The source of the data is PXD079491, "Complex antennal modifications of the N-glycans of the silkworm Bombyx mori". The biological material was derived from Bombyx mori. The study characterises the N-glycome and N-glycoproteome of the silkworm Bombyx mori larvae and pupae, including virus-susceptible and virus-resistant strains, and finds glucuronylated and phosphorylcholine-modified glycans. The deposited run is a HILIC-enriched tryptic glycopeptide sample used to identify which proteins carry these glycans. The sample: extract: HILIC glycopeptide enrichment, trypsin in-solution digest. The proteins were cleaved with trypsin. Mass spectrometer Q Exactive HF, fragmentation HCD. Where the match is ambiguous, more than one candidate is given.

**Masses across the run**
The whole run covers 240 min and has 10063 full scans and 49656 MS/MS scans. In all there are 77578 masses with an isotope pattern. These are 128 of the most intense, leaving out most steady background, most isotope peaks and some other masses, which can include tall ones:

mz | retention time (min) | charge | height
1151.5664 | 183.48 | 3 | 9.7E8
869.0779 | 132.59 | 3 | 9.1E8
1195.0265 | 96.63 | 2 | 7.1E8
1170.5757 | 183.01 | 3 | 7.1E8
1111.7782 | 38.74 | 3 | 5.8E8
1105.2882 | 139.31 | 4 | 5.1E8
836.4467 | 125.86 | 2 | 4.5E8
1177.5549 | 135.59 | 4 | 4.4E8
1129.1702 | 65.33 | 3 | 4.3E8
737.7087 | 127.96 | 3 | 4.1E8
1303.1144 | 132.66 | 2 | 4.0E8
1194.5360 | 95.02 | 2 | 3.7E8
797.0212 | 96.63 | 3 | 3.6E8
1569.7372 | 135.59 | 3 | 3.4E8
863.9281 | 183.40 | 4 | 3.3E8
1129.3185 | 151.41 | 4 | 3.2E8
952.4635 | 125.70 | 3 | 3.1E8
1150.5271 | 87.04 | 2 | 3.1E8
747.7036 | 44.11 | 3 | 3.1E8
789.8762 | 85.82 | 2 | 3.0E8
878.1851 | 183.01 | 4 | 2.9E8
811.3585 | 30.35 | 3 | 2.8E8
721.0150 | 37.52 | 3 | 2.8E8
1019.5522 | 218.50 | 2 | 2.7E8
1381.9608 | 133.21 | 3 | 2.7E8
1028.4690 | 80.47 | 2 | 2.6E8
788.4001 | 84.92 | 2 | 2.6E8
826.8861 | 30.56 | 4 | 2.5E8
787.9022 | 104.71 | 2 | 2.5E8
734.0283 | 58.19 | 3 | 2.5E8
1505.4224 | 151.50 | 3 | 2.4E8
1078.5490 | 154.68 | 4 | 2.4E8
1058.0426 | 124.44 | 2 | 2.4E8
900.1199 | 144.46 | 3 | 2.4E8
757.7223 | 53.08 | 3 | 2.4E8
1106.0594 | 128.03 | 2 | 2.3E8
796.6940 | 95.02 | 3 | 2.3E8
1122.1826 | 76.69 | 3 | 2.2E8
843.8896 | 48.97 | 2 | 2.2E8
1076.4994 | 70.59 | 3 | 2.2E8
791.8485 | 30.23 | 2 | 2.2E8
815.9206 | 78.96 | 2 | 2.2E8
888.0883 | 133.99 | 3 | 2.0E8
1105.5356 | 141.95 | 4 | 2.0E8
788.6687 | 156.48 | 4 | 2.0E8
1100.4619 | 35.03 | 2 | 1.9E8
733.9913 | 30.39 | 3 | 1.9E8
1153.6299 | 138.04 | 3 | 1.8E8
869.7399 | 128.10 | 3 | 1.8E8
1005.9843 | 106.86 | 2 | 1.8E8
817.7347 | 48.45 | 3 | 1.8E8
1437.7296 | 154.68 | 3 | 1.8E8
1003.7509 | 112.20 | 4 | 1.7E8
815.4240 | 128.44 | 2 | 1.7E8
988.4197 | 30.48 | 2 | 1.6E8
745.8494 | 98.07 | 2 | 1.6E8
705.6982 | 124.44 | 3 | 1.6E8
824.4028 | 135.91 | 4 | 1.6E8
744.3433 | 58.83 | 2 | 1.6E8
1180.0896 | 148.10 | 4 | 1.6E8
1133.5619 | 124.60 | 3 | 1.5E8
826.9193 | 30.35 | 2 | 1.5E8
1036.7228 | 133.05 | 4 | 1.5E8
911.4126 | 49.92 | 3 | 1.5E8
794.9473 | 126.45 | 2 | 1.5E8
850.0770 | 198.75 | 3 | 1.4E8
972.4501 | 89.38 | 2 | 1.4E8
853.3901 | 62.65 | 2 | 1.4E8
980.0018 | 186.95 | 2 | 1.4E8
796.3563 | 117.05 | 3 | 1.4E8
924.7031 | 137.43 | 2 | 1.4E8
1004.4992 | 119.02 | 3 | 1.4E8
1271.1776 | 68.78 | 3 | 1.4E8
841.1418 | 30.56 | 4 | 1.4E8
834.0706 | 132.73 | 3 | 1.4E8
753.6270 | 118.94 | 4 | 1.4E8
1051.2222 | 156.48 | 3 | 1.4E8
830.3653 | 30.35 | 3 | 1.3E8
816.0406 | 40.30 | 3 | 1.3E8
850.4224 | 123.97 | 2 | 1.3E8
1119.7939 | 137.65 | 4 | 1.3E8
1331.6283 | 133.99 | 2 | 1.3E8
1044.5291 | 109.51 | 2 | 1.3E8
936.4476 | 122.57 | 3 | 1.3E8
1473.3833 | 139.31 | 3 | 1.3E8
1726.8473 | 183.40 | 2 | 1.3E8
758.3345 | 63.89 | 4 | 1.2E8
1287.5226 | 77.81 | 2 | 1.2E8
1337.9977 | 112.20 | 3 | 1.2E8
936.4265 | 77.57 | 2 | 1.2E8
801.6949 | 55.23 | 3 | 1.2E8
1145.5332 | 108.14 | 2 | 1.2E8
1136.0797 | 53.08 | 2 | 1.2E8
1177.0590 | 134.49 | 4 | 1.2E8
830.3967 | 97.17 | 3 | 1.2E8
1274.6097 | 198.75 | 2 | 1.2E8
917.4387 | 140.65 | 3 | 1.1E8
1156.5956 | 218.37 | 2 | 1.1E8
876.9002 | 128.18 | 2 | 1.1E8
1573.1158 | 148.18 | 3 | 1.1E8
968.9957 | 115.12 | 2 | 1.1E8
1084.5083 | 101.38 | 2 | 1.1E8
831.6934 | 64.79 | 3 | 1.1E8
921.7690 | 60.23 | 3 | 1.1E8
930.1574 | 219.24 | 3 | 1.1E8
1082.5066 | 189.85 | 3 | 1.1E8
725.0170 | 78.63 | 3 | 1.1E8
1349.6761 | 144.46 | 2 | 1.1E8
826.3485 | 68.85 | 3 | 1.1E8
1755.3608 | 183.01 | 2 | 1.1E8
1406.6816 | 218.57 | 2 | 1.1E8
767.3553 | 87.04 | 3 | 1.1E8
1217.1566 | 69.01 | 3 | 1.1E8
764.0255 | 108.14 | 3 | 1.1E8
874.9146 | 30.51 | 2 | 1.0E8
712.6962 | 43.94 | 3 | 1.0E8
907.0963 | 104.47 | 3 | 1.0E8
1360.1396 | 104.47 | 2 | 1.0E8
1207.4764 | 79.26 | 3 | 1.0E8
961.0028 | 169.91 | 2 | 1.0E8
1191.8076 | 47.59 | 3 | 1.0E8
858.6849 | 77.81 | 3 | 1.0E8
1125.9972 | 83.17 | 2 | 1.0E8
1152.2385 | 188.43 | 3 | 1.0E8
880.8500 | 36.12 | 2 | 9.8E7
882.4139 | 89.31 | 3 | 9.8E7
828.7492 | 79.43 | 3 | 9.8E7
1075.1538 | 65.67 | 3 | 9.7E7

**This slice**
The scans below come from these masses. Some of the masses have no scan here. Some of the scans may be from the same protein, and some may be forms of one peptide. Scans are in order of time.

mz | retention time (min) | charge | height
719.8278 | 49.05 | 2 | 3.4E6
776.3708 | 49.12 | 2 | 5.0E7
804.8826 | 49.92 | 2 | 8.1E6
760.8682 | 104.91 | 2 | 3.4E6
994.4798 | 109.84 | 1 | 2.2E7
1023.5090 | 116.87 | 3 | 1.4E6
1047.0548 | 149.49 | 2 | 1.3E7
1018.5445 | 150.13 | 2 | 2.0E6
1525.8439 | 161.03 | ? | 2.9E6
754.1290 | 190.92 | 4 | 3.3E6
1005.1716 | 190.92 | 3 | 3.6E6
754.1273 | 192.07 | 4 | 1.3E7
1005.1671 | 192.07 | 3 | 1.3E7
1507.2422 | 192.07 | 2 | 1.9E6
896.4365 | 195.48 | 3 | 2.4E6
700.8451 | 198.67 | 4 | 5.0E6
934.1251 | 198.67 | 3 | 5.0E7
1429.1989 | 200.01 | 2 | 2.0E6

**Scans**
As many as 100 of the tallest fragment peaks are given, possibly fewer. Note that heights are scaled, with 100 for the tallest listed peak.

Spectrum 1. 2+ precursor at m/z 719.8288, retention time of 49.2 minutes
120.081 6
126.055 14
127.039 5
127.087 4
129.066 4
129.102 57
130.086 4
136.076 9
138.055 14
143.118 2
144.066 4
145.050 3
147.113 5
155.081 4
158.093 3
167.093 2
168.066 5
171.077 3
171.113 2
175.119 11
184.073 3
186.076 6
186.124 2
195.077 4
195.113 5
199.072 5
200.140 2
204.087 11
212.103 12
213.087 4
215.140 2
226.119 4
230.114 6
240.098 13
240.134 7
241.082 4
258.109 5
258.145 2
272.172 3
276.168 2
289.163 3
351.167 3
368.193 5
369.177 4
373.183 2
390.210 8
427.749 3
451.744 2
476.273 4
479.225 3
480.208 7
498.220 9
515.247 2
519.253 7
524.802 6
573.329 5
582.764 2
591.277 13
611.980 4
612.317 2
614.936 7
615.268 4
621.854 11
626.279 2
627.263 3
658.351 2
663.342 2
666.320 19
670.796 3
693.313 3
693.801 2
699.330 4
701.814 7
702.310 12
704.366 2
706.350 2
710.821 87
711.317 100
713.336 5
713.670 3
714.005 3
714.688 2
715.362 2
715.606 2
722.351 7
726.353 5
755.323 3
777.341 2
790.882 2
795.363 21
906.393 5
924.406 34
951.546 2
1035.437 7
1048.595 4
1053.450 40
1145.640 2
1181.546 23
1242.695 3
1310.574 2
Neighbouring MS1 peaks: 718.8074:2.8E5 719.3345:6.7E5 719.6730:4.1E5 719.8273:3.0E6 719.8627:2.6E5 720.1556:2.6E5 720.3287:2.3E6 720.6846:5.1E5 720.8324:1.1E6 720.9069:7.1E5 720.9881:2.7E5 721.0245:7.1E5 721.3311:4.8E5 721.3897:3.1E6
Fragment assignments: 711.317 [prec-NH3^2], 710.821 [prec-H2O^2], 1053.450 [y8], 924.406 [y7], 1181.546 [y9], 795.363 [y6], 666.320 [y5], 591.277 [y9^2], 240.098 [b2-H2O], 175.119 [y1], 498.220 [b4-NH3], 390.210 [y3], 240.134 [internal EK-H2O], 1035.437 [y8-H2O], 519.253 [y4], 120.081 [Imm-F], 230.114 [a2], 906.393 [y7-H2O], 368.193 [b3-H2O], 258.109 [b2], 241.082 [b2-NH3], 369.177 [b3-NH3], 158.093 [y1-NH3], 627.263 [b5-NH3], 755.323 [b6-H2O], 276.168 [y2], 258.145 [internal EK], 373.183 [y3-NH3], 515.247 [b4], 582.764 [y9-NH3^2], 626.279 [b5-H2O]
Plausible peptides:
1. QEKEEEFENTR (very strong, 99%)
From: Myosin heavy chain, muscle (A0A8R2QYX1)

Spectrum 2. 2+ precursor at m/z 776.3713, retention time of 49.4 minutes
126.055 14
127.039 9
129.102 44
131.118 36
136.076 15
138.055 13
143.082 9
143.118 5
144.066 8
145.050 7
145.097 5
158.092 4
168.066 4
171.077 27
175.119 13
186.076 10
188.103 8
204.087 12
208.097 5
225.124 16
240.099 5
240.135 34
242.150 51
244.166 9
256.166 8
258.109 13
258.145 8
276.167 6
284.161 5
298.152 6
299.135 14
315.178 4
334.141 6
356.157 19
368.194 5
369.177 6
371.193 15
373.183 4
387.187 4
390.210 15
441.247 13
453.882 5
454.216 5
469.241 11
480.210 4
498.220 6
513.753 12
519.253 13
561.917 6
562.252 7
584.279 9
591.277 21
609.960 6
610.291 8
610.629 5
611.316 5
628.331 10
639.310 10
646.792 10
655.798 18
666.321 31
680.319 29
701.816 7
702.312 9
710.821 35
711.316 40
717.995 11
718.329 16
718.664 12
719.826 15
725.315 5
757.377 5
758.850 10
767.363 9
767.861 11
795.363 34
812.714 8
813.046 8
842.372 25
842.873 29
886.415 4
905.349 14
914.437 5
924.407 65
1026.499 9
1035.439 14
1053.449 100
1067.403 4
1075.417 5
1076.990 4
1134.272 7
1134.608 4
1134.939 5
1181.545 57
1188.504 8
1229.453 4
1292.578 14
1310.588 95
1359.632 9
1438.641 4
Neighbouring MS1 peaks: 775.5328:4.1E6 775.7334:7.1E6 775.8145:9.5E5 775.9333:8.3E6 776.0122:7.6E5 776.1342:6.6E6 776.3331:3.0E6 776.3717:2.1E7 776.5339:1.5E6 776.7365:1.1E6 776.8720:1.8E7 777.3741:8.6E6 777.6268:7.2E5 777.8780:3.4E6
Relative to scan 1, this peptide measures about 113.09 Da heavier. The peaks in common include that scan's y3, y4, y5, y6, y7, y8, y9 and y9^2. Shifted by that mass: scan 1's b2 to 371.193 (b3 here), b4 to 628.331 (b5 here).
Fragment assignments: 1053.449 [y8], 1310.588 [y10], 924.407 [y7], 1181.545 [y9], 242.150 [b2], 711.316 [y11-NH3^2], 710.821 [y11-H2O^2], 240.135 [internal EK-H2O], 795.363 [y6], 666.321 [y5], 591.277 [y9^2], 655.798 [y10^2], 225.124 [b2-NH3], 719.826 [y11^2], 390.210 [y3], 371.193 [b3], 1292.578 [y10-H2O], 1035.439 [y8-H2O], 519.253 [y4], 175.119 [y1], 258.109 [internal QE], 767.861 [prec-NH3^2], 646.792 [y10-H2O^2], 628.331 [b5], 767.363 [prec-H2O^2], 258.145 [internal EK], 369.177 [internal EKE-H2O], 276.167 [y2], 240.099 [internal QE-H2O], 757.377 [b6], 886.415 [b7], 1438.641 [y11], 387.187 [internal EKE], 158.092 [y1-NH3], 373.183 [y3-NH3]
Plausible peptides:
1. IQEKEEEFENTR (very strong, 99%)
From: Myosin heavy chain, muscle (A0A8R2QYX1)

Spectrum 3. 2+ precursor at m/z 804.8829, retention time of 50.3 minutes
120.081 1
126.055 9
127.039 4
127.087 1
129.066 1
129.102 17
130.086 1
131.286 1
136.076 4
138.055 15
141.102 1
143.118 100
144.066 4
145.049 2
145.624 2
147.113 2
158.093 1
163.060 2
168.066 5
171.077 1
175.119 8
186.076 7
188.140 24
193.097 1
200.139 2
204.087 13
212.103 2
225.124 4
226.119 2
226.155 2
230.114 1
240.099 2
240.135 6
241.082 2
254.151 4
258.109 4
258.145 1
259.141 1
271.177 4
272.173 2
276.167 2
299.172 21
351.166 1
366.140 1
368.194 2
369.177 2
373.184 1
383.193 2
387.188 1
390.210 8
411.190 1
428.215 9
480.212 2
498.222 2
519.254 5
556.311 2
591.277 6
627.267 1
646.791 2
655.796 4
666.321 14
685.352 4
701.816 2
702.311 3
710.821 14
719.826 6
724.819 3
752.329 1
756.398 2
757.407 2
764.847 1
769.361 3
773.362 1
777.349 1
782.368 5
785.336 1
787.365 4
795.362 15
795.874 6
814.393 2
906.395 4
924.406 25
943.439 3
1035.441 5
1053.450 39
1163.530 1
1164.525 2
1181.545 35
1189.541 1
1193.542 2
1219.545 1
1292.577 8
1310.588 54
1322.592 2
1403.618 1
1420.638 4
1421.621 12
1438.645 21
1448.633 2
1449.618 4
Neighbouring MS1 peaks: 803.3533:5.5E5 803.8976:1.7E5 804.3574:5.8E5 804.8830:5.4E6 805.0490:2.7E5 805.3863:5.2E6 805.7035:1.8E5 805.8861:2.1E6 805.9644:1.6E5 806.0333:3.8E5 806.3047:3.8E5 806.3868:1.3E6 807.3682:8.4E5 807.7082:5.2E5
Against scan 2, this peptide measures about 57.02 Da heavier. The peaks in common include that scan's y7, y8, y9, y9^2, y10, y10^2, y11 and y11^2. Moved by the same mass: scan 2's b2 to 299.172, b3 to 428.215, b5 to 685.352, b6 to 814.393, b7 to 943.439.
Fragment assignments: 143.118 [a1], 1310.588 [y10], 1053.450 [y8], 1181.545 [y9], 924.406 [y7], 299.172 [b2], 1438.645 [y11], 795.362 [y6], 666.321 [y5], 710.821 [y11-H2O^2], 1421.621 [y11-NH3], 428.215 [b3], 175.119 [y1], 1292.577 [y10-H2O], 390.210 [y3], 795.874 [prec-H2O^2], 240.135 [internal EK-H2O], 591.277 [y9^2], 719.826 [y11^2], 519.254 [y4], 1035.441 [y8-H2O], 685.352 [b5], 258.109 [internal QE], 271.177 [a2], 655.796 [y10^2], 906.395 [y7-H2O], 1420.638 [y11-H2O], 943.439 [b7], 646.791 [y10-H2O^2], 276.167 [y2], 240.099 [internal QE-H2O], 1164.525 [y9-NH3], 814.393 [b6], 556.311 [b4], 369.177 [internal EKE-H2O], 230.114 [internal QE-CO], 777.349 [y6-H2O], 258.145 [internal EK], 1163.530 [y9-H2O], 373.184 [y3-NH3], 387.188 [internal EKE], 1219.545 [b9], 158.093 [y1-NH3], 259.141 [y2-NH3], 120.081 [Imm-F], 411.190 [b3-NH3]
Plausible peptides:
1. (cam)-IQEKEEEFENTR (moderate, 70%)
From: Myosin heavy chain, muscle (A0A8R2QYX1), if the peptide is right

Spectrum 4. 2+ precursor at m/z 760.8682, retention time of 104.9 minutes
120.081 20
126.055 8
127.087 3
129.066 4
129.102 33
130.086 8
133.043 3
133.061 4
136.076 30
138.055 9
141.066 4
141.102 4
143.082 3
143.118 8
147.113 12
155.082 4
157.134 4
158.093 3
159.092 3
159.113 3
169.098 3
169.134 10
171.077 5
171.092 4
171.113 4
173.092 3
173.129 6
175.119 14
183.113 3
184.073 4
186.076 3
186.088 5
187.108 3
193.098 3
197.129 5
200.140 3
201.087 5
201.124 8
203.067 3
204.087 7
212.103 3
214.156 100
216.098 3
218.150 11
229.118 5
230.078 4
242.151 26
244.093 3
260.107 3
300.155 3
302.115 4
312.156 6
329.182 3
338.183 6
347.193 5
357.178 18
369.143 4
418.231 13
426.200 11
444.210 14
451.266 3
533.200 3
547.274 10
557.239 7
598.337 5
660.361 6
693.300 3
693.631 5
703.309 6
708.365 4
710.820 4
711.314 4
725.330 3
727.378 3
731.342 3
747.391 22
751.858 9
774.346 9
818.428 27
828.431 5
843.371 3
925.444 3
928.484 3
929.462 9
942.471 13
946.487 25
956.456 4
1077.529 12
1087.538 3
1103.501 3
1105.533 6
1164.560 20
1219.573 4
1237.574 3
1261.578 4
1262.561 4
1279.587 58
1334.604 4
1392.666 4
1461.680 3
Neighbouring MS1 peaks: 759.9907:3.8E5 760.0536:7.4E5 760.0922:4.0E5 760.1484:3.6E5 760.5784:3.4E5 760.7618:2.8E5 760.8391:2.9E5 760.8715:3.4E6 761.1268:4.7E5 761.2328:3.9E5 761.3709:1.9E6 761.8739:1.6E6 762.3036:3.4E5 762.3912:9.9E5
Fragment assignments: 214.156 [a2], 1279.587 [y12], 129.102 [y1-H2O], 818.428 [y8], 242.151 [b2], 946.487 [y9], 747.391 [y7], 1164.560 [y11], 357.178 [b3], 444.210 [b4], 418.231 [y4], 147.113 [y1], 1077.529 [y10], 218.150 [y2], 426.200 [b4-H2O], 547.274 [y5], 751.858 [prec-H2O^2], 929.462 [y9-NH3], 774.346 [b7], 130.086 [y1-NH3], 201.124 [y2-NH3], 557.239 [b5-H2O], 660.361 [y6], 703.309 [b6], 229.118 [internal LD], 201.087 [internal EA], 347.193 [y3], 1261.578 [y12-H2O], 1392.666 [y13], 1262.561 [y12-NH3], 956.456 [b9-H2O], 129.066 [b1], 173.092 [internal EA-CO], 203.067 [internal DS], 329.182 [a3], 1103.501 [b10], 260.107 [internal MQ], 200.140 [y2-H2O], 843.371 [b8-H2O], 928.484 [y9-H2O]
Plausible peptides:
1. (cam)-ALDSMQASLEAEAK (moderate, 75%)
From: Myosin heavy chain, muscle (A0A8R2QYX1), if the peptide is right

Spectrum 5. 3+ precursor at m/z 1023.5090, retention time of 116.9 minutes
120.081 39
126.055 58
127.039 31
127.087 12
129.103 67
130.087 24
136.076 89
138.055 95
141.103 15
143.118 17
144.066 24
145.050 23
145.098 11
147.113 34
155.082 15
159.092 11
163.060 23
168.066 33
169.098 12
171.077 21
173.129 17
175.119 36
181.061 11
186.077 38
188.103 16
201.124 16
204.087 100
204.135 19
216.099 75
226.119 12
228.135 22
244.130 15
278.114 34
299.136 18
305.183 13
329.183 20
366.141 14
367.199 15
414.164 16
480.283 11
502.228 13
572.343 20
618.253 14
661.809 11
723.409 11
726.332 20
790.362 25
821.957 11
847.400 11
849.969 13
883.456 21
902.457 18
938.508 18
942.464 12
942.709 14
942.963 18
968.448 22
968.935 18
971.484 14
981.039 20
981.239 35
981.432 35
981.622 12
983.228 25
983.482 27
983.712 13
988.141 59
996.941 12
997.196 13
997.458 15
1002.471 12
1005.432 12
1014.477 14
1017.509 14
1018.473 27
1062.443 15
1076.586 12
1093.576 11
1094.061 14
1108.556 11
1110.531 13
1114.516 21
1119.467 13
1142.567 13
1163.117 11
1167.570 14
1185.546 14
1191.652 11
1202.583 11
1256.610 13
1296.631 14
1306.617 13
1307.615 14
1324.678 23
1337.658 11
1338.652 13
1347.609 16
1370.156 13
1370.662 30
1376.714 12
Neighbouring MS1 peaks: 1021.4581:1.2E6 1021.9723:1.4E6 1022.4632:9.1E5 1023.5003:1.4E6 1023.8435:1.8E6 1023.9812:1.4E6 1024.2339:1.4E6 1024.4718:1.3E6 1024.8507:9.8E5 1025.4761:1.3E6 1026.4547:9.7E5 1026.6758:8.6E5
Fragment assignments: 129.103 [y1-H2O], 147.113 [y1], 790.362 [b13^2], 130.087 [y1-NH3], 968.448 [b16^2], 1114.516 [b9], 726.332 [b12^2], 201.124 [y2-NH3], 1185.546 [b10], 1017.509 [prec-H2O^3], 1376.714 [y14], 661.809 [b11^2], 145.098 [y3^2]
Plausible peptides:
1. (cam)-RQAEQELSDAHEQLNELSAQSASLSAAK (very weak, 25%)
2. RQAEQELSD(cam)AHEQLNELSAQSASLSAAK (very weak, 10%)
3. SQIFSTASDNQHTVTIQVYEGERPMTK with an M+1 precursor (very weak, 10%)
From: Myosin heavy chain, muscle (A0A8R2QYX1), if the peptide is right

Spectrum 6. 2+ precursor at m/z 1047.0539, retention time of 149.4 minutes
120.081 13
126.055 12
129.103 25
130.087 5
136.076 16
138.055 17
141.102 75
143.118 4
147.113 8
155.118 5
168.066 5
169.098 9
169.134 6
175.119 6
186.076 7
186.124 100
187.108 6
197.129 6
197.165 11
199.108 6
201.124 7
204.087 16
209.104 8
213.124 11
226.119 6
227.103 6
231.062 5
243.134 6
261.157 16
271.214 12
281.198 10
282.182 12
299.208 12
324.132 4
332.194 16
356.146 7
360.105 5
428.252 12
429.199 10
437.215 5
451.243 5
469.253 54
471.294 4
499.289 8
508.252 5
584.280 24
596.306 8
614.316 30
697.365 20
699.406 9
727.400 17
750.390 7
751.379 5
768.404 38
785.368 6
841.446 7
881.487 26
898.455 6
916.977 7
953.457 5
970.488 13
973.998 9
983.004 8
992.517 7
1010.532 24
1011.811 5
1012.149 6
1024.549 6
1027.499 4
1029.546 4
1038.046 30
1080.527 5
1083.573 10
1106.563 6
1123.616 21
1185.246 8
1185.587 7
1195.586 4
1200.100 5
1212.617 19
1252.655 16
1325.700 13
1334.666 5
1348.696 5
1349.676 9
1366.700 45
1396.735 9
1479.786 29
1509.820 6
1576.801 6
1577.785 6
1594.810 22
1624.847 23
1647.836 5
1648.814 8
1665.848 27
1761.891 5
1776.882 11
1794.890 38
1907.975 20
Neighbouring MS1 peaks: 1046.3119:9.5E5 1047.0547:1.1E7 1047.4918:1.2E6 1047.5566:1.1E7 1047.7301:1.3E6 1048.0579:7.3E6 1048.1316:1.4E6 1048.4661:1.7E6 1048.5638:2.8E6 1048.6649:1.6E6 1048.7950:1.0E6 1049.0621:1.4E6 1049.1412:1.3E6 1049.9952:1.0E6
Fragment assignments: 186.124 [b1], 469.253 [y4], 1366.700 [y12], 768.404 [y7], 1794.890 [y16], 1038.046 [prec-H2O^2], 614.316 [b5], 1479.786 [y13], 1665.848 [y15], 881.487 [y8], 129.103 [y1-H2O], 584.280 [y5], 1010.532 [y9], 1624.847 [b14], 1594.810 [y14], 1123.616 [y10], 697.365 [y6], 1907.975 [y17], 1212.617 [b10], 727.400 [b6], 1252.655 [y11], 261.157 [y2], 332.194 [y3], 1325.700 [b11], 970.488 [b8], 271.214 [a2], 282.182 [b2-NH3], 299.208 [b2], 428.252 [b3], 1776.882 [y16-H2O], 281.198 [b2-H2O], 1083.573 [b9], 429.199 [internal LEAD], 1396.735 [b12], 1349.676 [y12-NH3], 699.406 [a6], 973.998 [b17^2], 499.289 [b4], 1648.814 [y15-NH3], 209.104 [internal HA], 147.113 [y1], 596.306 [b5-H2O], 916.977 [b16^2], 992.517 [y9-H2O], 841.446 [b7], 750.390 [y7-H2O], 1509.820 [b13], 243.134 [internal LE], 1576.801 [y14-H2O], 1577.785 [y14-NH3], 451.243 [y4-H2O], 130.087 [y1-NH3], 437.215 [internal ALDH], 1348.696 [y12-H2O], 1647.836 [y15-H2O], 953.457 [b8-NH3], 751.379 [y7-NH3], 1195.586 [b10-NH3], 324.132 [internal DHA], 471.294 [a4]
Plausible peptides:
1. (cam)-KLEADINELEIALDHANK (strong, 90%)
From: Myosin heavy chain, muscle (A0A8R2QYX1)

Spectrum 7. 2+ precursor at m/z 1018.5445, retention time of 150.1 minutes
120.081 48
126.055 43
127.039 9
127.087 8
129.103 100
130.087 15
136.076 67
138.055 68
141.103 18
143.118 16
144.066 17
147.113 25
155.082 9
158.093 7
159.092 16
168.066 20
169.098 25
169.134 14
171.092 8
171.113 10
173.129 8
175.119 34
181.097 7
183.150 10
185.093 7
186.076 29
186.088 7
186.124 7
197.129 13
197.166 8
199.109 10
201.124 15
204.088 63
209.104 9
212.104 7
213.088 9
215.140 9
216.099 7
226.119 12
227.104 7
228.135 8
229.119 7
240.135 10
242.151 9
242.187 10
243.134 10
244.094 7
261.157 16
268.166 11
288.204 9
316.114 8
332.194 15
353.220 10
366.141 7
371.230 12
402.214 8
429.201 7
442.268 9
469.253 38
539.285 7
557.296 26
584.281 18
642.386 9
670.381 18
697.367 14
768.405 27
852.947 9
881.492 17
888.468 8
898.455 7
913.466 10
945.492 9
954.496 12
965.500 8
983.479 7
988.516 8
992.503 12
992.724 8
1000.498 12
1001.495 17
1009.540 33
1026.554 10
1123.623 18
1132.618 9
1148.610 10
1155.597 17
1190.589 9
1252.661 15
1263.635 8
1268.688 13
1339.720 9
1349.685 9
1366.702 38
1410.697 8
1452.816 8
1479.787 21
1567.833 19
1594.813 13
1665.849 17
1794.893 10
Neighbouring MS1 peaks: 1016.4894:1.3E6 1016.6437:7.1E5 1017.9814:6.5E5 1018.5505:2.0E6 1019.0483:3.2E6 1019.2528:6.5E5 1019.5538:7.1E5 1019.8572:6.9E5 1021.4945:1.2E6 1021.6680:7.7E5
Compared with scan 6, this peptide measures about 57.02 Da lighter. Recurring here: scan 6's y8, y10, y11, y12, y13, y14, y15 and y16. Shifted by that mass: scan 6's b2 to 242.187, b3 to 371.230, b4 to 442.268, b5 to 557.296, b6 to 670.381.
Fragment assignments: 129.103 [y1-H2O], 469.253 [y4], 1366.702 [y12], 1009.540 [prec-H2O^2], 768.405 [y7], 557.296 [b5], 147.113 [y1], 1479.787 [y13], 1567.833 [b14], 584.281 [y5], 1123.623 [y10], 670.381 [b6], 881.492 [y8], 1155.597 [b10], 1665.849 [y15], 261.157 [y2], 332.194 [y3], 130.087 [y1-NH3], 1252.661 [y11], 697.367 [y6], 1594.813 [y14], 1268.688 [b11], 371.230 [b3], 954.496 [y17^2], 1794.893 [y16], 1026.554 [b9], 242.187 [b2], 913.466 [b8], 353.220 [b3-H2O], 945.492 [b17^2], 852.947 [b15^2], 1339.720 [b12], 642.386 [a6], 1349.685 [y12-NH3], 442.268 [b4], 316.114 [internal EAD], 888.468 [b16^2], 1452.816 [b13], 539.285 [b5-H2O], 429.201 [internal LEAD]
Plausible peptides:
1. KLEADINELEIALDHANK (very strong, 99%)
From: Myosin heavy chain, muscle (A0A8R2QYX1)

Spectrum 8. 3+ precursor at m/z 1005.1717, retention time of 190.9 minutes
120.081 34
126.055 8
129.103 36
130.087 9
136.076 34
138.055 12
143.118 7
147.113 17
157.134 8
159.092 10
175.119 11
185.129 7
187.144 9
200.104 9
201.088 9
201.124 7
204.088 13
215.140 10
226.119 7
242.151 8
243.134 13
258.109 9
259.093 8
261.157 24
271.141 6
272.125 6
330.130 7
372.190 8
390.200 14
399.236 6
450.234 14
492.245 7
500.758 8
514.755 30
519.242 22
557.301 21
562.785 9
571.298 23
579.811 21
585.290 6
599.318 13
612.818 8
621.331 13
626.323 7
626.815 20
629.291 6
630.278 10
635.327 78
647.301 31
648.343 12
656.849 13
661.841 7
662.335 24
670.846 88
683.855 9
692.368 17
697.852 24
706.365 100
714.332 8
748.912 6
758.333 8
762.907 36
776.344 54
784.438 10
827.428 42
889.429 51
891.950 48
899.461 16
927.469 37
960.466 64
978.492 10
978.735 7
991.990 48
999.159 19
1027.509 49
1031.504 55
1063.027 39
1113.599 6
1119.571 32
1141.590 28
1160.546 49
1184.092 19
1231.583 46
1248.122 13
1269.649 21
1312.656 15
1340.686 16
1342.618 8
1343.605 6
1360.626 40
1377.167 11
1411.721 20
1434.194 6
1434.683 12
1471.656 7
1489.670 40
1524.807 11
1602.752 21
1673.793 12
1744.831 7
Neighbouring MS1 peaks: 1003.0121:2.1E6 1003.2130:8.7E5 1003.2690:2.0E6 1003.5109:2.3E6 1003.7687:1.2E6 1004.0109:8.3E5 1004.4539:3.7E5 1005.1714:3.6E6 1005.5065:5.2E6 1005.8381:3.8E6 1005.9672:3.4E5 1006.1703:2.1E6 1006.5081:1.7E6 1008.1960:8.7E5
Fragment assignments: 706.365 [b12^2], 670.846 [b11^2], 635.327 [b10^2], 960.466 [y8], 1031.504 [y9], 776.344 [y6], 889.429 [y7], 1160.546 [y10], 1027.509 [b18^2], 991.990 [b17^2], 891.950 [b15^2], 1231.583 [y11], 827.428 [b14^2], 1360.626 [y12], 1489.670 [y13], 1063.027 [b19^2], 927.469 [b16^2], 762.907 [b13^2], 129.103 [y1-H2O], 1119.571 [b20^2], 647.301 [y5], 514.755 [b8^2], 1141.590 [b9], 261.157 [y2], 662.335 [b11-NH3^2], 697.852 [b12-NH3^2], 571.298 [b9^2], 519.242 [y4], 1269.649 [b10], 1602.752 [y14], 1411.721 [b12], 626.815 [b10-NH3^2], 1184.092 [b21^2], 999.159 [prec-H2O^3], 147.113 [y1], 899.461 [b7], 1340.686 [b11], 390.200 [y3], 450.234 [b7^2], 243.134 [internal LE], 1248.122 [b22^2], 599.318 [b5], 1673.793 [y15], 1377.167 [b24^2], 1524.807 [b13], 215.140 [internal LE-CO], 784.438 [b6], 630.278 [y5-NH3], 200.104 [internal QA], 201.088 [internal EA], 562.785 [b9-NH3^2], 130.087 [y1-NH3], 258.109 [internal EQ], 259.093 [internal EE], 157.134 [internal AL-CO], 758.333 [y6-H2O], 1342.618 [y12-H2O], 372.190 [y3-H2O], 242.151 [internal LQ], 330.130 [internal EAE], 185.129 [internal AL], 1471.656 [y13-H2O], 661.841 [b11-H2O^2], 1744.831 [y16], 626.323 [b10-H2O^2], 271.141 [internal QAA], 629.291 [y5-H2O], 272.125 [internal AEA], 1343.605 [y12-NH3], 1113.599 [a9], 1434.194 [b25^2], 399.236 [b3]
Plausible peptides:
1. RLEAEK(cam)DELQAALEEAEAALEQEENK (moderate, 75%)
2. RLEAEKD(cam)ELQAALEEAEAALEQEENK (very weak, 15%)
Same sequence; the site is what is uncertain.
From: Myosin heavy chain, muscle (A0A8R2QYX1)

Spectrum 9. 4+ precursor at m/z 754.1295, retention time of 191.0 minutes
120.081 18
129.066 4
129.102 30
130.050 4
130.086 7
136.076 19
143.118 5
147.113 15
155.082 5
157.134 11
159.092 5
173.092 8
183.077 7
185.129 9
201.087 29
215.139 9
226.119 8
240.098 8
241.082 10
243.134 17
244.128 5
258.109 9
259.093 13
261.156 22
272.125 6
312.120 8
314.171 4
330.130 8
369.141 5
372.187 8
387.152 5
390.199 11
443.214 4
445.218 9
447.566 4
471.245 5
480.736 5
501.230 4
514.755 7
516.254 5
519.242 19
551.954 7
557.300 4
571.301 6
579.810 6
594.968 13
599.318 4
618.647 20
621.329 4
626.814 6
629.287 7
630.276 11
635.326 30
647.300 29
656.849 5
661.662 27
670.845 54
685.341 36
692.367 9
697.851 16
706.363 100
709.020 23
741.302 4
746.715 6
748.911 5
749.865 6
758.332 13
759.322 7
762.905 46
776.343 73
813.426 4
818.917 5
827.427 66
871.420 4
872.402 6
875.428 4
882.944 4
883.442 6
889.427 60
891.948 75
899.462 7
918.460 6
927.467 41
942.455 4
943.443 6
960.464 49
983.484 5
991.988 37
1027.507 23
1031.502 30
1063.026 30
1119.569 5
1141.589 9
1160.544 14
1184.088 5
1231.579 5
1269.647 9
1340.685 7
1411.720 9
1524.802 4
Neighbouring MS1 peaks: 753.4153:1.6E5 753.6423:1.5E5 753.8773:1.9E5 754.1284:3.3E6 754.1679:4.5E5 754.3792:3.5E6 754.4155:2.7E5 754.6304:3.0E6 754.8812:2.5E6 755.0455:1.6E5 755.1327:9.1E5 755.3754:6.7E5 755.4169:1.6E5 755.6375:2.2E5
Fragment assignments: 706.363 [b12^2], 891.948 [b15^2], 776.343 [y6], 827.427 [b14^2], 889.427 [y7], 670.845 [b11^2], 960.464 [y8], 762.905 [b13^2], 927.467 [b16^2], 991.988 [b17^2], 685.341 [b18^3], 635.326 [b10^2], 1063.026 [b19^2], 129.102 [y1-H2O], 1031.502 [y9], 201.087 [internal EA], 647.300 [y5], 661.662 [b17^3], 1027.507 [b18^2], 709.020 [b19^3], 261.156 [y2], 618.647 [b16^3], 519.242 [y4], 243.134 [internal LE], 697.851 [b12-NH3^2], 147.113 [y1], 1160.544 [y10], 259.093 [internal EE], 594.968 [b15^3], 758.332 [y6-H2O], 157.134 [internal AL-CO], 630.276 [y5-NH3], 390.199 [y3], 241.082 [internal EE-H2O], 1269.647 [b10], 258.109 [internal EQ], 1141.589 [b9], 215.139 [internal LE-CO], 1411.720 [b12], 185.129 [internal AL], 445.218 [y7^2], 173.092 [internal EA-CO], 330.130 [internal EAE], 240.098 [internal EQ-H2O], 372.187 [y3-H2O], 312.120 [internal EAE-H2O], 1340.685 [b11], 629.287 [y5-H2O], 130.086 [y1-NH3], 551.954 [b14^3], 183.077 [internal EA-H2O], 759.322 [y6-NH3], 514.755 [b8^2], 899.462 [b7], 746.715 [b20^3], 883.442 [b15-NH3^2], 272.125 [internal AEA], 571.301 [b9^2], 943.443 [y8-NH3], 749.865 [prec-NH3^4], 626.814 [b10-NH3^2], 471.245 [b12^3], 244.128 [y2-NH3], 480.736 [y8^2], 1231.579 [y11], 387.152 [internal EQE], 369.141 [internal EQE-H2O], 516.254 [y9^2], 983.484 [b17-NH3^2], 1184.088 [b21^2], 818.917 [b14-NH3^2], 1119.569 [b20^2], 942.455 [y8-H2O], 599.318 [b5], 1524.802 [b13], 882.944 [b15-H2O^2], 871.420 [y7-H2O], 501.230 [y4-H2O], 314.171 [internal LEA], 443.214 [internal LEAE], 875.428 [b23^3], 447.566 [b11^3]
Plausible peptides:
1. RLEAEKD(cam)ELQAALEEAEAALEQEENK (very weak, 35%)
2. RLEAEK(cam)DELQAALEEAEAALEQEENK (very weak, 35%)
Same sequence; the site is what is uncertain.
From: Myosin heavy chain, muscle (A0A8R2QYX1), if the peptide is right

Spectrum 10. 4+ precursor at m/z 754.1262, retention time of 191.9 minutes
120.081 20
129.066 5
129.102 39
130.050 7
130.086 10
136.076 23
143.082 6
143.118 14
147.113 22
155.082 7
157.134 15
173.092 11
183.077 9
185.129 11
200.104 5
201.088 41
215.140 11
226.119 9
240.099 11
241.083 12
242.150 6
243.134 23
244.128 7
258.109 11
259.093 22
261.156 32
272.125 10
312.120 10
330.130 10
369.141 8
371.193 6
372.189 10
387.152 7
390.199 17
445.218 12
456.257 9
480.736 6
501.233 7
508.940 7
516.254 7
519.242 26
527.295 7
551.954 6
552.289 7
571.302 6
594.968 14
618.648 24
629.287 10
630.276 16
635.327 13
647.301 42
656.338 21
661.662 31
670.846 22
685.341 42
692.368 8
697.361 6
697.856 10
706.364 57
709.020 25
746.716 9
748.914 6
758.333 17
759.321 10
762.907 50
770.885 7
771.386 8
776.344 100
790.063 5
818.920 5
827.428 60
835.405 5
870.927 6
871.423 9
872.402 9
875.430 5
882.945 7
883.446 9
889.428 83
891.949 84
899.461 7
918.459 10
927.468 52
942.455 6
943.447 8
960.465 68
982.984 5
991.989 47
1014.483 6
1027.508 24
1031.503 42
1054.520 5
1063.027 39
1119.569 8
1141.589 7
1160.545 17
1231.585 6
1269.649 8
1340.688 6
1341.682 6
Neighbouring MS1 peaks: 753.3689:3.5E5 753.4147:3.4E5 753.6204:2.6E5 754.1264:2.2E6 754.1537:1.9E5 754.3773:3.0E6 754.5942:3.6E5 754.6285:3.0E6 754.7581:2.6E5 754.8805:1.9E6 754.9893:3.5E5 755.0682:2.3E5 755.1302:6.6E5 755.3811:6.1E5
Fragment assignments: 776.344 [y6], 891.949 [b15^2], 889.428 [y7], 960.465 [y8], 827.428 [b14^2], 706.364 [b12^2], 927.468 [b16^2], 762.907 [b13^2], 991.989 [b17^2], 685.341 [b18^3], 647.301 [y5], 1031.503 [y9], 201.088 [internal EA], 1063.027 [b19^2], 129.102 [y1-H2O], 261.156 [y2], 661.662 [b17^3], 519.242 [y4], 709.020 [b19^3], 1027.508 [b18^2], 618.648 [b16^3], 243.134 [internal LE], 147.113 [y1], 670.846 [b11^2], 259.093 [internal EE], 656.338 [b5], 758.333 [y6-H2O], 390.199 [y3], 1160.545 [y10], 630.276 [y5-NH3], 157.134 [internal AL-CO], 594.968 [b15^3], 635.327 [b10^2], 445.218 [y7^2], 241.083 [internal EE-H2O], 215.140 [internal LE-CO], 240.099 [internal EQ-H2O], 173.092 [internal EA-CO], 258.109 [internal EQ], 185.129 [internal AL], 330.130 [internal EAE], 372.189 [y3-H2O], 759.321 [y6-NH3], 629.287 [y5-H2O], 272.125 [internal AEA], 697.856 [b12-NH3^2], 312.120 [internal EAE-H2O], 130.086 [y1-NH3], 871.423 [y7-H2O], 872.402 [y7-NH3], 456.257 [b3], 746.716 [b20^3], 183.077 [internal EA-H2O], 883.446 [b15-H2O^2 isotope], 1119.569 [b20^2], 1269.649 [b10], 943.447 [y8-NH3], 369.141 [internal EQE-H2O], 899.461 [b7], 501.233 [y4-H2O], 1141.589 [b9], 516.254 [y9^2], 527.295 [b4], 552.289 [b14^3 isotope], 882.945 [b15-H2O^2], 387.152 [internal EQE], 508.940 [b13^3], 244.128 [y2-NH3], 480.736 [y8^2], 571.302 [b9^2], 1231.585 [y11], 371.193 [internal ELQ], 143.082 [internal AA], 942.455 [y8-H2O], 551.954 [b14^3], 697.361 [b12-H2O^2], 242.150 [internal LQ], 1014.483 [y9-NH3], 1341.682 [b11 isotope], 1340.688 [b11], 875.430 [b23^3], 982.984 [b17-H2O^2], 818.920 [b14-NH3^2], 1054.520 [b19-NH3^2], 200.104 [internal QA]
Plausible peptides:
1. (cam)-RLEAEKDELQAALEEAEAALEQEENK (very weak, 30%)
2. RLE(cam)AEKDELQAALEEAEAALEQEENK (very weak, 15%)
Same sequence; the site is what is uncertain.
From: Myosin heavy chain, muscle (A0A8R2QYX1), if the peptide is right

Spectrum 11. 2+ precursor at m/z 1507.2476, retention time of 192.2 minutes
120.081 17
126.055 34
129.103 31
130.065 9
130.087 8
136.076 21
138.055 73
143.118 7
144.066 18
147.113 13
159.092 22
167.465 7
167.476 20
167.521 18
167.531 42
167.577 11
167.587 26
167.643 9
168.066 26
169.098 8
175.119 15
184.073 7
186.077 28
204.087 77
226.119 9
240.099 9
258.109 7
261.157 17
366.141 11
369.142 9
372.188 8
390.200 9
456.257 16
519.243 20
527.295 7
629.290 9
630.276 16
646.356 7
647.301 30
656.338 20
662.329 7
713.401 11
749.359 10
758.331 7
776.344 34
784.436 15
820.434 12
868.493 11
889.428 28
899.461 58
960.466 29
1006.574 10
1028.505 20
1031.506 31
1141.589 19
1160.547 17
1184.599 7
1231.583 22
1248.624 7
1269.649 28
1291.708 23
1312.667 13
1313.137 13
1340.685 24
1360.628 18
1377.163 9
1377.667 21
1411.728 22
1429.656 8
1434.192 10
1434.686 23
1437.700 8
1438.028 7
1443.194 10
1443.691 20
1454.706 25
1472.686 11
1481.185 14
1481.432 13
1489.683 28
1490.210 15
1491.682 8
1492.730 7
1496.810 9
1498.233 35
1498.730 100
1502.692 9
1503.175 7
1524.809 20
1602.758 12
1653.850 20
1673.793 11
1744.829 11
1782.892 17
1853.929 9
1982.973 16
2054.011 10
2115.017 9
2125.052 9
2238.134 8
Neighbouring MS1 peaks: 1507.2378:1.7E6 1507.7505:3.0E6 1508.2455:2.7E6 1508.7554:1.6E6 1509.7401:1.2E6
Fragment assignments: 1498.730 [prec-NH3^2], 899.461 [b7], 1498.233 [prec-H2O^2], 776.344 [y6], 1031.506 [y9], 129.103 [y1-H2O], 647.301 [y5], 960.466 [y8], 889.428 [y7], 1269.649 [b10], 1489.683 [y13], 1340.685 [b11], 1434.686 [b25^2 isotope], 1231.583 [y11], 1411.728 [b12], 1377.667 [b24^2 isotope], 1524.809 [b13], 1653.850 [b14], 656.338 [b5], 1028.505 [b8], 519.243 [y4], 1141.589 [b9], 1360.628 [y12], 1782.892 [b15], 1160.547 [y10], 261.157 [y2], 456.257 [b3], 1982.973 [b17], 630.276 [y5-NH3], 784.436 [b6], 147.113 [y1], 1602.758 [y14], 1673.793 [y15], 1744.829 [y16], 2054.011 [b18], 1434.192 [b25^2], 1377.163 [b24^2], 1853.929 [b16], 2115.017 [y19], 629.290 [y5-H2O], 240.099 [internal EQ-H2O], 390.200 [y3], 2125.052 [b19], 1496.810 [a13], 130.087 [y1-NH3], 2238.134 [b20], 372.188 [y3-H2O], 258.109 [internal EQ], 758.331 [y6-H2O], 527.295 [b4]
Plausible peptides:
1. (cam)-RLEAEKDELQAALEEAEAALEQEENK (moderate, 70%)
From: Myosin heavy chain, muscle (A0A8R2QYX1), if the peptide is right

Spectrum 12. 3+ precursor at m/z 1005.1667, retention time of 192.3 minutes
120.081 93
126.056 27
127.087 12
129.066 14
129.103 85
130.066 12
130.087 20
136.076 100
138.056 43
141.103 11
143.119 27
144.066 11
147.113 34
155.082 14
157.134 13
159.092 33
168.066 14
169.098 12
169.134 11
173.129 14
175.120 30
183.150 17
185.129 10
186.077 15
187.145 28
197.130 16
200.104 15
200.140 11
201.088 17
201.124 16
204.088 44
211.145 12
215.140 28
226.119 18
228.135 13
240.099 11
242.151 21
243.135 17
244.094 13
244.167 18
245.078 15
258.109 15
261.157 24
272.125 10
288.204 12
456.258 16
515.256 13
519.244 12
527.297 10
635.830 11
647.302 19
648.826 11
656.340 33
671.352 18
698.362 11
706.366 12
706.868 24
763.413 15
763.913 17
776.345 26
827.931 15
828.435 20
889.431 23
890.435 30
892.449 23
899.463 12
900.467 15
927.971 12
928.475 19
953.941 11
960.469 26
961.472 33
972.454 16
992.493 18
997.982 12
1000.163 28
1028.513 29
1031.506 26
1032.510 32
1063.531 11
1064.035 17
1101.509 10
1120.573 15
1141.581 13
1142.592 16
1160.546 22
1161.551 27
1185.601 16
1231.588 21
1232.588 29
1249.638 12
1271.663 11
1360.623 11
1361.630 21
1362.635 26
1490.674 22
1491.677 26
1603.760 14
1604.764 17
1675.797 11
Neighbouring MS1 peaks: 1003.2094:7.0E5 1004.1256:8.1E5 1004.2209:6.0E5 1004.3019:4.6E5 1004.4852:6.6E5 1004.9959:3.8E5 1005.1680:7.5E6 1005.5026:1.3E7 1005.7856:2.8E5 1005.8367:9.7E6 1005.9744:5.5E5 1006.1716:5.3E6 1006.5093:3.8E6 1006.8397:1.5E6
Fragment assignments: 129.103 [y1-H2O], 147.113 [y1], 656.340 [b5], 1032.510 [y9 isotope], 1028.513 [b8], 1232.588 [y11 isotope], 1161.551 [y10 isotope], 960.469 [y8], 776.345 [y6], 1031.506 [y9], 261.157 [y2], 889.431 [y7], 1160.546 [y10], 1231.588 [y11], 130.087 [y1-NH3], 647.302 [y5], 456.258 [b3], 1142.592 [b9 isotope], 1141.581 [b9], 899.463 [b7], 706.366 [b12^2], 519.244 [y4], 1360.623 [y12], 527.297 [b4]
Plausible peptides:
1. (cam)-RLEAEKDELQAALEEAEAALEQEENK (moderate, 70%)
From: Myosin heavy chain, muscle (A0A8R2QYX1), if the peptide is right

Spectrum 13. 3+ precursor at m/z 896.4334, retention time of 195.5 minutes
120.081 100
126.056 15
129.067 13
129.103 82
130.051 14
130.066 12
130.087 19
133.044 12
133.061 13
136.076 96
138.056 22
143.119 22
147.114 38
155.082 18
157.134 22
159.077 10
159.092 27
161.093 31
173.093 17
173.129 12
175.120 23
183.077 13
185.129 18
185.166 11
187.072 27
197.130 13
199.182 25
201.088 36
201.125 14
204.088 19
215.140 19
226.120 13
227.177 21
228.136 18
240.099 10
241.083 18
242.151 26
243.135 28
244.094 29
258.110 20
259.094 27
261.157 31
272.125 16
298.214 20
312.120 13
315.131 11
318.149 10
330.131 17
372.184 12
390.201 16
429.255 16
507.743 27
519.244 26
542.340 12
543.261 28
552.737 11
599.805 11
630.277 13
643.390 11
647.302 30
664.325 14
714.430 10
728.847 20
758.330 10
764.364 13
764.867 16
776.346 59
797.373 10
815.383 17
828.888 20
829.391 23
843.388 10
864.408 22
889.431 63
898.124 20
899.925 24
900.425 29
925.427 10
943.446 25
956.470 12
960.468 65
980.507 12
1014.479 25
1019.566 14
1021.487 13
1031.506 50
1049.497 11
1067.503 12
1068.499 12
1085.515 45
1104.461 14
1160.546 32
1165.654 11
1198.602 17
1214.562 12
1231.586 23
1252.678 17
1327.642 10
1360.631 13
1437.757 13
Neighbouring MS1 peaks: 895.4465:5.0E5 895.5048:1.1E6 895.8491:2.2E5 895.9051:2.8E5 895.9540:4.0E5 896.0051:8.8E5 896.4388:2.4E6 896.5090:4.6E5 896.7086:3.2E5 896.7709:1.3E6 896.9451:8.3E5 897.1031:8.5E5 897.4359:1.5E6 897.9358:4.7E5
Fragment assignments: 129.103 [y1-H2O], 960.468 [y8], 889.431 [y7], 776.346 [y6], 1031.506 [y9], 1085.515 [b10], 147.114 [y1], 201.088 [b2], 1160.546 [y10], 261.157 [y2], 647.302 [y5], 900.425 [b17^2 isotope], 244.094 [internal EN], 543.261 [b10^2], 243.135 [internal EL], 259.094 [internal EE], 507.743 [b9^2], 242.151 [internal LQ], 519.244 [y4], 943.446 [b8], 1014.479 [b9], 899.925 [b17^2], 829.391 [b15^2 isotope], 1231.586 [y11], 864.408 [b16^2], 157.134 [internal AL-CO], 258.110 [internal EQ], 828.888 [b15^2], 728.847 [b13^2], 130.087 [y1-NH3], 215.140 [internal EL-CO], 241.083 [internal EE-H2O], 185.129 [internal AL], 815.383 [b7], 1198.602 [b11], 173.093 [a2], 330.131 [b3], 764.867 [b14^2 isotope], 390.201 [y3], 272.125 [internal AEA], 664.325 [b12^2], 183.077 [b2-H2O], 1360.631 [y12], 764.364 [b14^2], 312.120 [b3-H2O], 630.277 [y5-NH3], 956.470 [b18^2], 1067.503 [b10-H2O], 1068.499 [b10-NH3], 1214.562 [y11-NH3], 599.805 [b11^2], 1049.497 [y19-NH3^2], 240.099 [internal EQ-H2O], 758.330 [y6-H2O], 925.427 [b8-H2O], 1327.642 [b12], 797.373 [b7-H2O]
Plausible peptides:
1. EAEKDELQAALEEAEAALEQEENK (very strong, 99%)
From: Myosin heavy chain, muscle (A0A8R2QYX1)

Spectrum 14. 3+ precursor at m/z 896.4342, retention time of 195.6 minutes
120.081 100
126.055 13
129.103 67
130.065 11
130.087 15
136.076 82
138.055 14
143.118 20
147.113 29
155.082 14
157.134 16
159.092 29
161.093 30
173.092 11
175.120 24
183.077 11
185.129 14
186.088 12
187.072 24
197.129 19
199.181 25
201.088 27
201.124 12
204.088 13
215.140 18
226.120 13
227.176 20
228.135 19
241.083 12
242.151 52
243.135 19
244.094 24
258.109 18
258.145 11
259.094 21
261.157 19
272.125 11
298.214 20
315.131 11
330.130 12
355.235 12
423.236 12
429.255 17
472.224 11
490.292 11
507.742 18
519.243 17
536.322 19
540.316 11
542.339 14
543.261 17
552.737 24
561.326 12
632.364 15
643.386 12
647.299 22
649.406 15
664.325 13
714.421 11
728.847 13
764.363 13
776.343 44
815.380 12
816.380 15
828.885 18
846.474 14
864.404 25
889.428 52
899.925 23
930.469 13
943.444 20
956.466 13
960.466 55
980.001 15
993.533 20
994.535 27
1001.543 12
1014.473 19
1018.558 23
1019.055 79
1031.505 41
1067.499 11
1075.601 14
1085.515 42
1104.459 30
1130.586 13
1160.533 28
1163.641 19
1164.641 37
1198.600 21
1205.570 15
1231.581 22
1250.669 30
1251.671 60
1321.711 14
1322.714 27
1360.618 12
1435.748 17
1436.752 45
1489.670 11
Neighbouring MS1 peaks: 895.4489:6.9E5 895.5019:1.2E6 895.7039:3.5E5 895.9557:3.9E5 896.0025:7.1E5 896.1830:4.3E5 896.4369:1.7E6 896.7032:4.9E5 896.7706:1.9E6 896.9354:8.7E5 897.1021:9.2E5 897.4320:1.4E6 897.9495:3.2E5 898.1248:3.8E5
Same precursor as scan 13 and at about the same time. Recurring here: that scan's y4, y5, y6, y7, y8, y9, y11 and y12.
Fragment assignments: 129.103 [y1-H2O], 960.466 [y8], 889.428 [y7], 776.343 [y6], 1085.515 [b10], 1031.505 [y9], 147.113 [y1], 201.088 [b2], 864.404 [b16^2], 899.925 [b17^2], 647.299 [y5], 1231.581 [y11], 1198.600 [b11], 943.444 [b8], 1014.473 [b9], 261.157 [y2], 507.742 [b9^2], 828.885 [b15^2], 519.243 [y4], 543.261 [b10^2], 130.087 [y1-NH3], 764.363 [b14^2], 956.466 [b18^2], 664.325 [b12^2], 728.847 [b13^2], 815.380 [b7], 330.130 [b3], 1360.618 [y12], 272.125 [internal AEA], 472.224 [b8^2], 173.092 [a2], 1067.499 [b10-H2O], 183.077 [b2-H2O], 1489.670 [y13]
Plausible peptides:
1. EAEKDELQAALEEAEAALEQEENK (very strong, 99%)
From: Myosin heavy chain, muscle (A0A8R2QYX1)

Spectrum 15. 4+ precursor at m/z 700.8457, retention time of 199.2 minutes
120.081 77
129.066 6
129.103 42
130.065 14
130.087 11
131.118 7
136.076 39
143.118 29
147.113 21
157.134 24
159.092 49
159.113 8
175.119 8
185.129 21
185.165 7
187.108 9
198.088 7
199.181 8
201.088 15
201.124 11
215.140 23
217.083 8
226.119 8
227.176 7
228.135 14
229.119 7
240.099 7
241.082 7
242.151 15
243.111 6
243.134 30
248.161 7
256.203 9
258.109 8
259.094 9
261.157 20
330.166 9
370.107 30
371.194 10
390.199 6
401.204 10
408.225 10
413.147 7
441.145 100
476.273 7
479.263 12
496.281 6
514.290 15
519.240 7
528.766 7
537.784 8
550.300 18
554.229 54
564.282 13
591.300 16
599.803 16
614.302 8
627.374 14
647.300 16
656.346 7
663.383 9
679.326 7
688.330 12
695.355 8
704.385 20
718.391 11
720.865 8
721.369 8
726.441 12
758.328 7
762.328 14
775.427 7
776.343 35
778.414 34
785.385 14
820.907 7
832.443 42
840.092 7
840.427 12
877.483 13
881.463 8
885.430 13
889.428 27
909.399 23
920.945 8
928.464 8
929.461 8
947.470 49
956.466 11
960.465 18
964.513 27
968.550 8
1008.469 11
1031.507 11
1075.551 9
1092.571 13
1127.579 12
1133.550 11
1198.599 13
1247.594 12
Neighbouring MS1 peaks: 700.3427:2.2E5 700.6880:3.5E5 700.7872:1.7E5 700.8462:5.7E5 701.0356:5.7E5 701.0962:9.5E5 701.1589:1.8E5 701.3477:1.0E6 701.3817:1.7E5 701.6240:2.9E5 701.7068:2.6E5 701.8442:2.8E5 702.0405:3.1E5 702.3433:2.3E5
Relative to scan 14, this peptide measures about 113.07 Da heavier. Recurring here: that scan's y1, y2, y4, y5, y6, y7, y8 and y9. Shifted by that mass, divided by the ion's charge: that scan's b7 to 928.464 (b8 here), b8^2 to 528.766 (b9^2 here), b9^2 to 564.282 (b10^2 here), b10 to 1198.599 (b11 here), b10^2 to 599.803 (b11^2 here).
Fragment assignments: 129.103 [y1-H2O], 776.343 [y6], 243.134 [b2], 889.428 [y7], 215.140 [a2], 147.113 [y1], 261.157 [y2], 960.465 [y8], 647.300 [y5], 599.803 [b11^2], 785.385 [b14^2], 564.282 [b10^2], 1198.599 [b11], 885.430 [b16^2], 956.466 [b18^2], 130.087 [y1-NH3], 1031.507 [y9], 371.194 [internal ELQ], 929.461 [b8 isotope], 721.369 [b13^2 isotope], 920.945 [b17^2], 928.464 [b8], 720.865 [b13^2], 656.346 [b12^2], 820.907 [b15^2], 528.766 [b9^2], 758.328 [y6-H2O], 519.240 [y4], 390.199 [y3]
Plausible peptides:
1. LEAEKDELQAALEEAEAALEQEENK (very strong, 99%)
From: Myosin heavy chain, muscle (A0A8R2QYX1)
Looks chimeric with: LASEILVQNWDGALDDLTK/3 at m/z 701.04, with 185.129 [b2], 248.161 [y2], 401.204 [b4], 476.273 [y4], 514.290 [b5], 591.300 [y5], 627.374 [b6], 704.385 [y6], 726.441 [b7], 832.443 [y8], 947.470 [y9], 1133.550 [y10], 1247.594 [y11]

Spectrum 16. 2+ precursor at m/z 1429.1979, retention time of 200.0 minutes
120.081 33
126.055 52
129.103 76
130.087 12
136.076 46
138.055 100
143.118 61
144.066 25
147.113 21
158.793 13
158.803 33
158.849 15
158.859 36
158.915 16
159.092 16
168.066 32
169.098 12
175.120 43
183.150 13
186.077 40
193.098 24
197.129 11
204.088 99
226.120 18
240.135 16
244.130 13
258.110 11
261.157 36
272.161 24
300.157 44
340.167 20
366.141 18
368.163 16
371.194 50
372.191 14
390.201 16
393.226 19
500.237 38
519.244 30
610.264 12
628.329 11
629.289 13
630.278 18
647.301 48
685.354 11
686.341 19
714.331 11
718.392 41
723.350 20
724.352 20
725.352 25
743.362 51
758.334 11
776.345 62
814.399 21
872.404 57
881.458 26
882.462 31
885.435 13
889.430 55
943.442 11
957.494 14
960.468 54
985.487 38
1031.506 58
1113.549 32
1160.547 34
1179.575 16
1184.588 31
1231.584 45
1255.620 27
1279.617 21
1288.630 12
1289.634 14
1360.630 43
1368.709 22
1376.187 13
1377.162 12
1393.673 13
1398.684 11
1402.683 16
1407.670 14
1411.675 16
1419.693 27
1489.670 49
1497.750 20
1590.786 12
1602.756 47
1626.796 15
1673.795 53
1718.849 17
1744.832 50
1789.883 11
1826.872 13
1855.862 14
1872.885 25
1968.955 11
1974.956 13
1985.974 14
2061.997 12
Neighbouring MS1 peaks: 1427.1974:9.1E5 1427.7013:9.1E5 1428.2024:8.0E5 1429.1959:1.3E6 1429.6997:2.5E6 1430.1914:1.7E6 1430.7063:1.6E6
Relative to scan 15, the neutral mass is about 57.03 Da heavier. Shared peaks include that scan's y2, y3, y4, y5, y6, y7, y8 and y9. Moved by the same mass: scan 15's b2 to 300.157, b8 to 985.487, b11 to 1255.620.
Fragment assignments: 129.103 [y1-H2O], 776.345 [y6], 143.118 [a1], 1031.506 [y9], 872.404 [b7], 889.430 [y7], 960.468 [y8], 1673.795 [y15], 743.362 [b6], 1744.832 [y16], 371.194 [b3], 1489.670 [y13], 647.301 [y5], 1602.756 [y14], 1231.584 [y11], 300.157 [b2], 1360.630 [y12], 500.237 [b4], 985.487 [b8], 261.157 [y2], 1160.547 [y10], 1113.549 [b9], 1184.588 [b10], 519.244 [y4], 1255.620 [b11], 725.352 [b6-H2O], 1872.885 [y17], 272.161 [a2], 1368.709 [b12], 147.113 [y1], 1279.617 [y23^2], 1497.750 [b13], 630.278 [y5-NH3], 390.201 [y3], 1179.575 [y21^2], 1626.796 [b14], 957.494 [a8], 372.191 [y3-H2O], 1855.862 [y17-NH3], 1985.974 [y18], 629.289 [y5-H2O], 1826.872 [b16], 244.130 [y2-NH3], 130.087 [y1-NH3], 258.110 [internal EQ], 943.442 [y8-NH3], 758.334 [y6-H2O], 1968.955 [b18], 628.329 [b5]
Plausible peptides:
1. (cam)-LEAEKDELQAALEEAEAALEQEENK (moderate, 75%)
From: Myosin heavy chain, muscle (A0A8R2QYX1), if the peptide is right

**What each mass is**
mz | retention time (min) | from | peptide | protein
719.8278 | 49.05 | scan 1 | QEKEEEFENTR | Myosin heavy chain, muscle (A0A8R2QYX1)
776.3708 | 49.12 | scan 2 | IQEKEEEFENTR | Myosin heavy chain, muscle (A0A8R2QYX1)
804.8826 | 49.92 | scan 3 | (cam)-IQEKEEEFENTR (uncertain) | Myosin heavy chain, muscle (A0A8R2QYX1), if the peptide is right
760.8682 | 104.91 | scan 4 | (cam)-ALDSMQASLEAEAK (uncertain) | Myosin heavy chain, muscle (A0A8R2QYX1), if the peptide is right
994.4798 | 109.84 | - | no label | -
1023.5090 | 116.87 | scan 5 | (cam)-RQAEQELSDAHEQLNELSAQSASLSAAK (only a guess) | Myosin heavy chain, muscle (A0A8R2QYX1), if the peptide is right
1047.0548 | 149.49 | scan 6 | (cam)-KLEADINELEIALDHANK | Myosin heavy chain, muscle (A0A8R2QYX1)
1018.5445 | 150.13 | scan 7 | KLEADINELEIALDHANK | Myosin heavy chain, muscle (A0A8R2QYX1)
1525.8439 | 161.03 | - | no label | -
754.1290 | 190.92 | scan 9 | RLEAEKD(cam)ELQAALEEAEAALEQEENK (only a guess) | Myosin heavy chain, muscle (A0A8R2QYX1), if the peptide is right
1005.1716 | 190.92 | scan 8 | RLEAEK(cam)DELQAALEEAEAALEQEENK (site uncertain) | Myosin heavy chain, muscle (A0A8R2QYX1)
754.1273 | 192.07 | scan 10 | (cam)-RLEAEKDELQAALEEAEAALEQEENK (only a guess) | Myosin heavy chain, muscle (A0A8R2QYX1), if the peptide is right
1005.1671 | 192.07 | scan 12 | (cam)-RLEAEKDELQAALEEAEAALEQEENK (uncertain) | Myosin heavy chain, muscle (A0A8R2QYX1), if the peptide is right
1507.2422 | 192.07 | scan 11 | (cam)-RLEAEKDELQAALEEAEAALEQEENK (uncertain) | Myosin heavy chain, muscle (A0A8R2QYX1), if the peptide is right
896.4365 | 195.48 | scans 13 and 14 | EAEKDELQAALEEAEAALEQEENK | Myosin heavy chain, muscle (A0A8R2QYX1)
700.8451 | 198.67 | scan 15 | LEAEKDELQAALEEAEAALEQEENK | Myosin heavy chain, muscle (A0A8R2QYX1)
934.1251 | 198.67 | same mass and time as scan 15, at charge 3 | LEAEKDELQAALEEAEAALEQEENK | Myosin heavy chain, muscle (A0A8R2QYX1)
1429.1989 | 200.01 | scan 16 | (cam)-LEAEKDELQAALEEAEAALEQEENK (uncertain) | Myosin heavy chain, muscle (A0A8R2QYX1), if the peptide is right

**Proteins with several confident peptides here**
- Scans 1, 2, 6, 7, 8, 13, 14 and 15: 6 peptides of Myosin heavy chain, muscle (A0A8R2QYX1). These scans cover residues 1537-1562, 1581-1592 and 1622-1639 of its 1967 residues. Scans 3, 4, 5, 9, 10, 11, 12 and 16 may belong here too.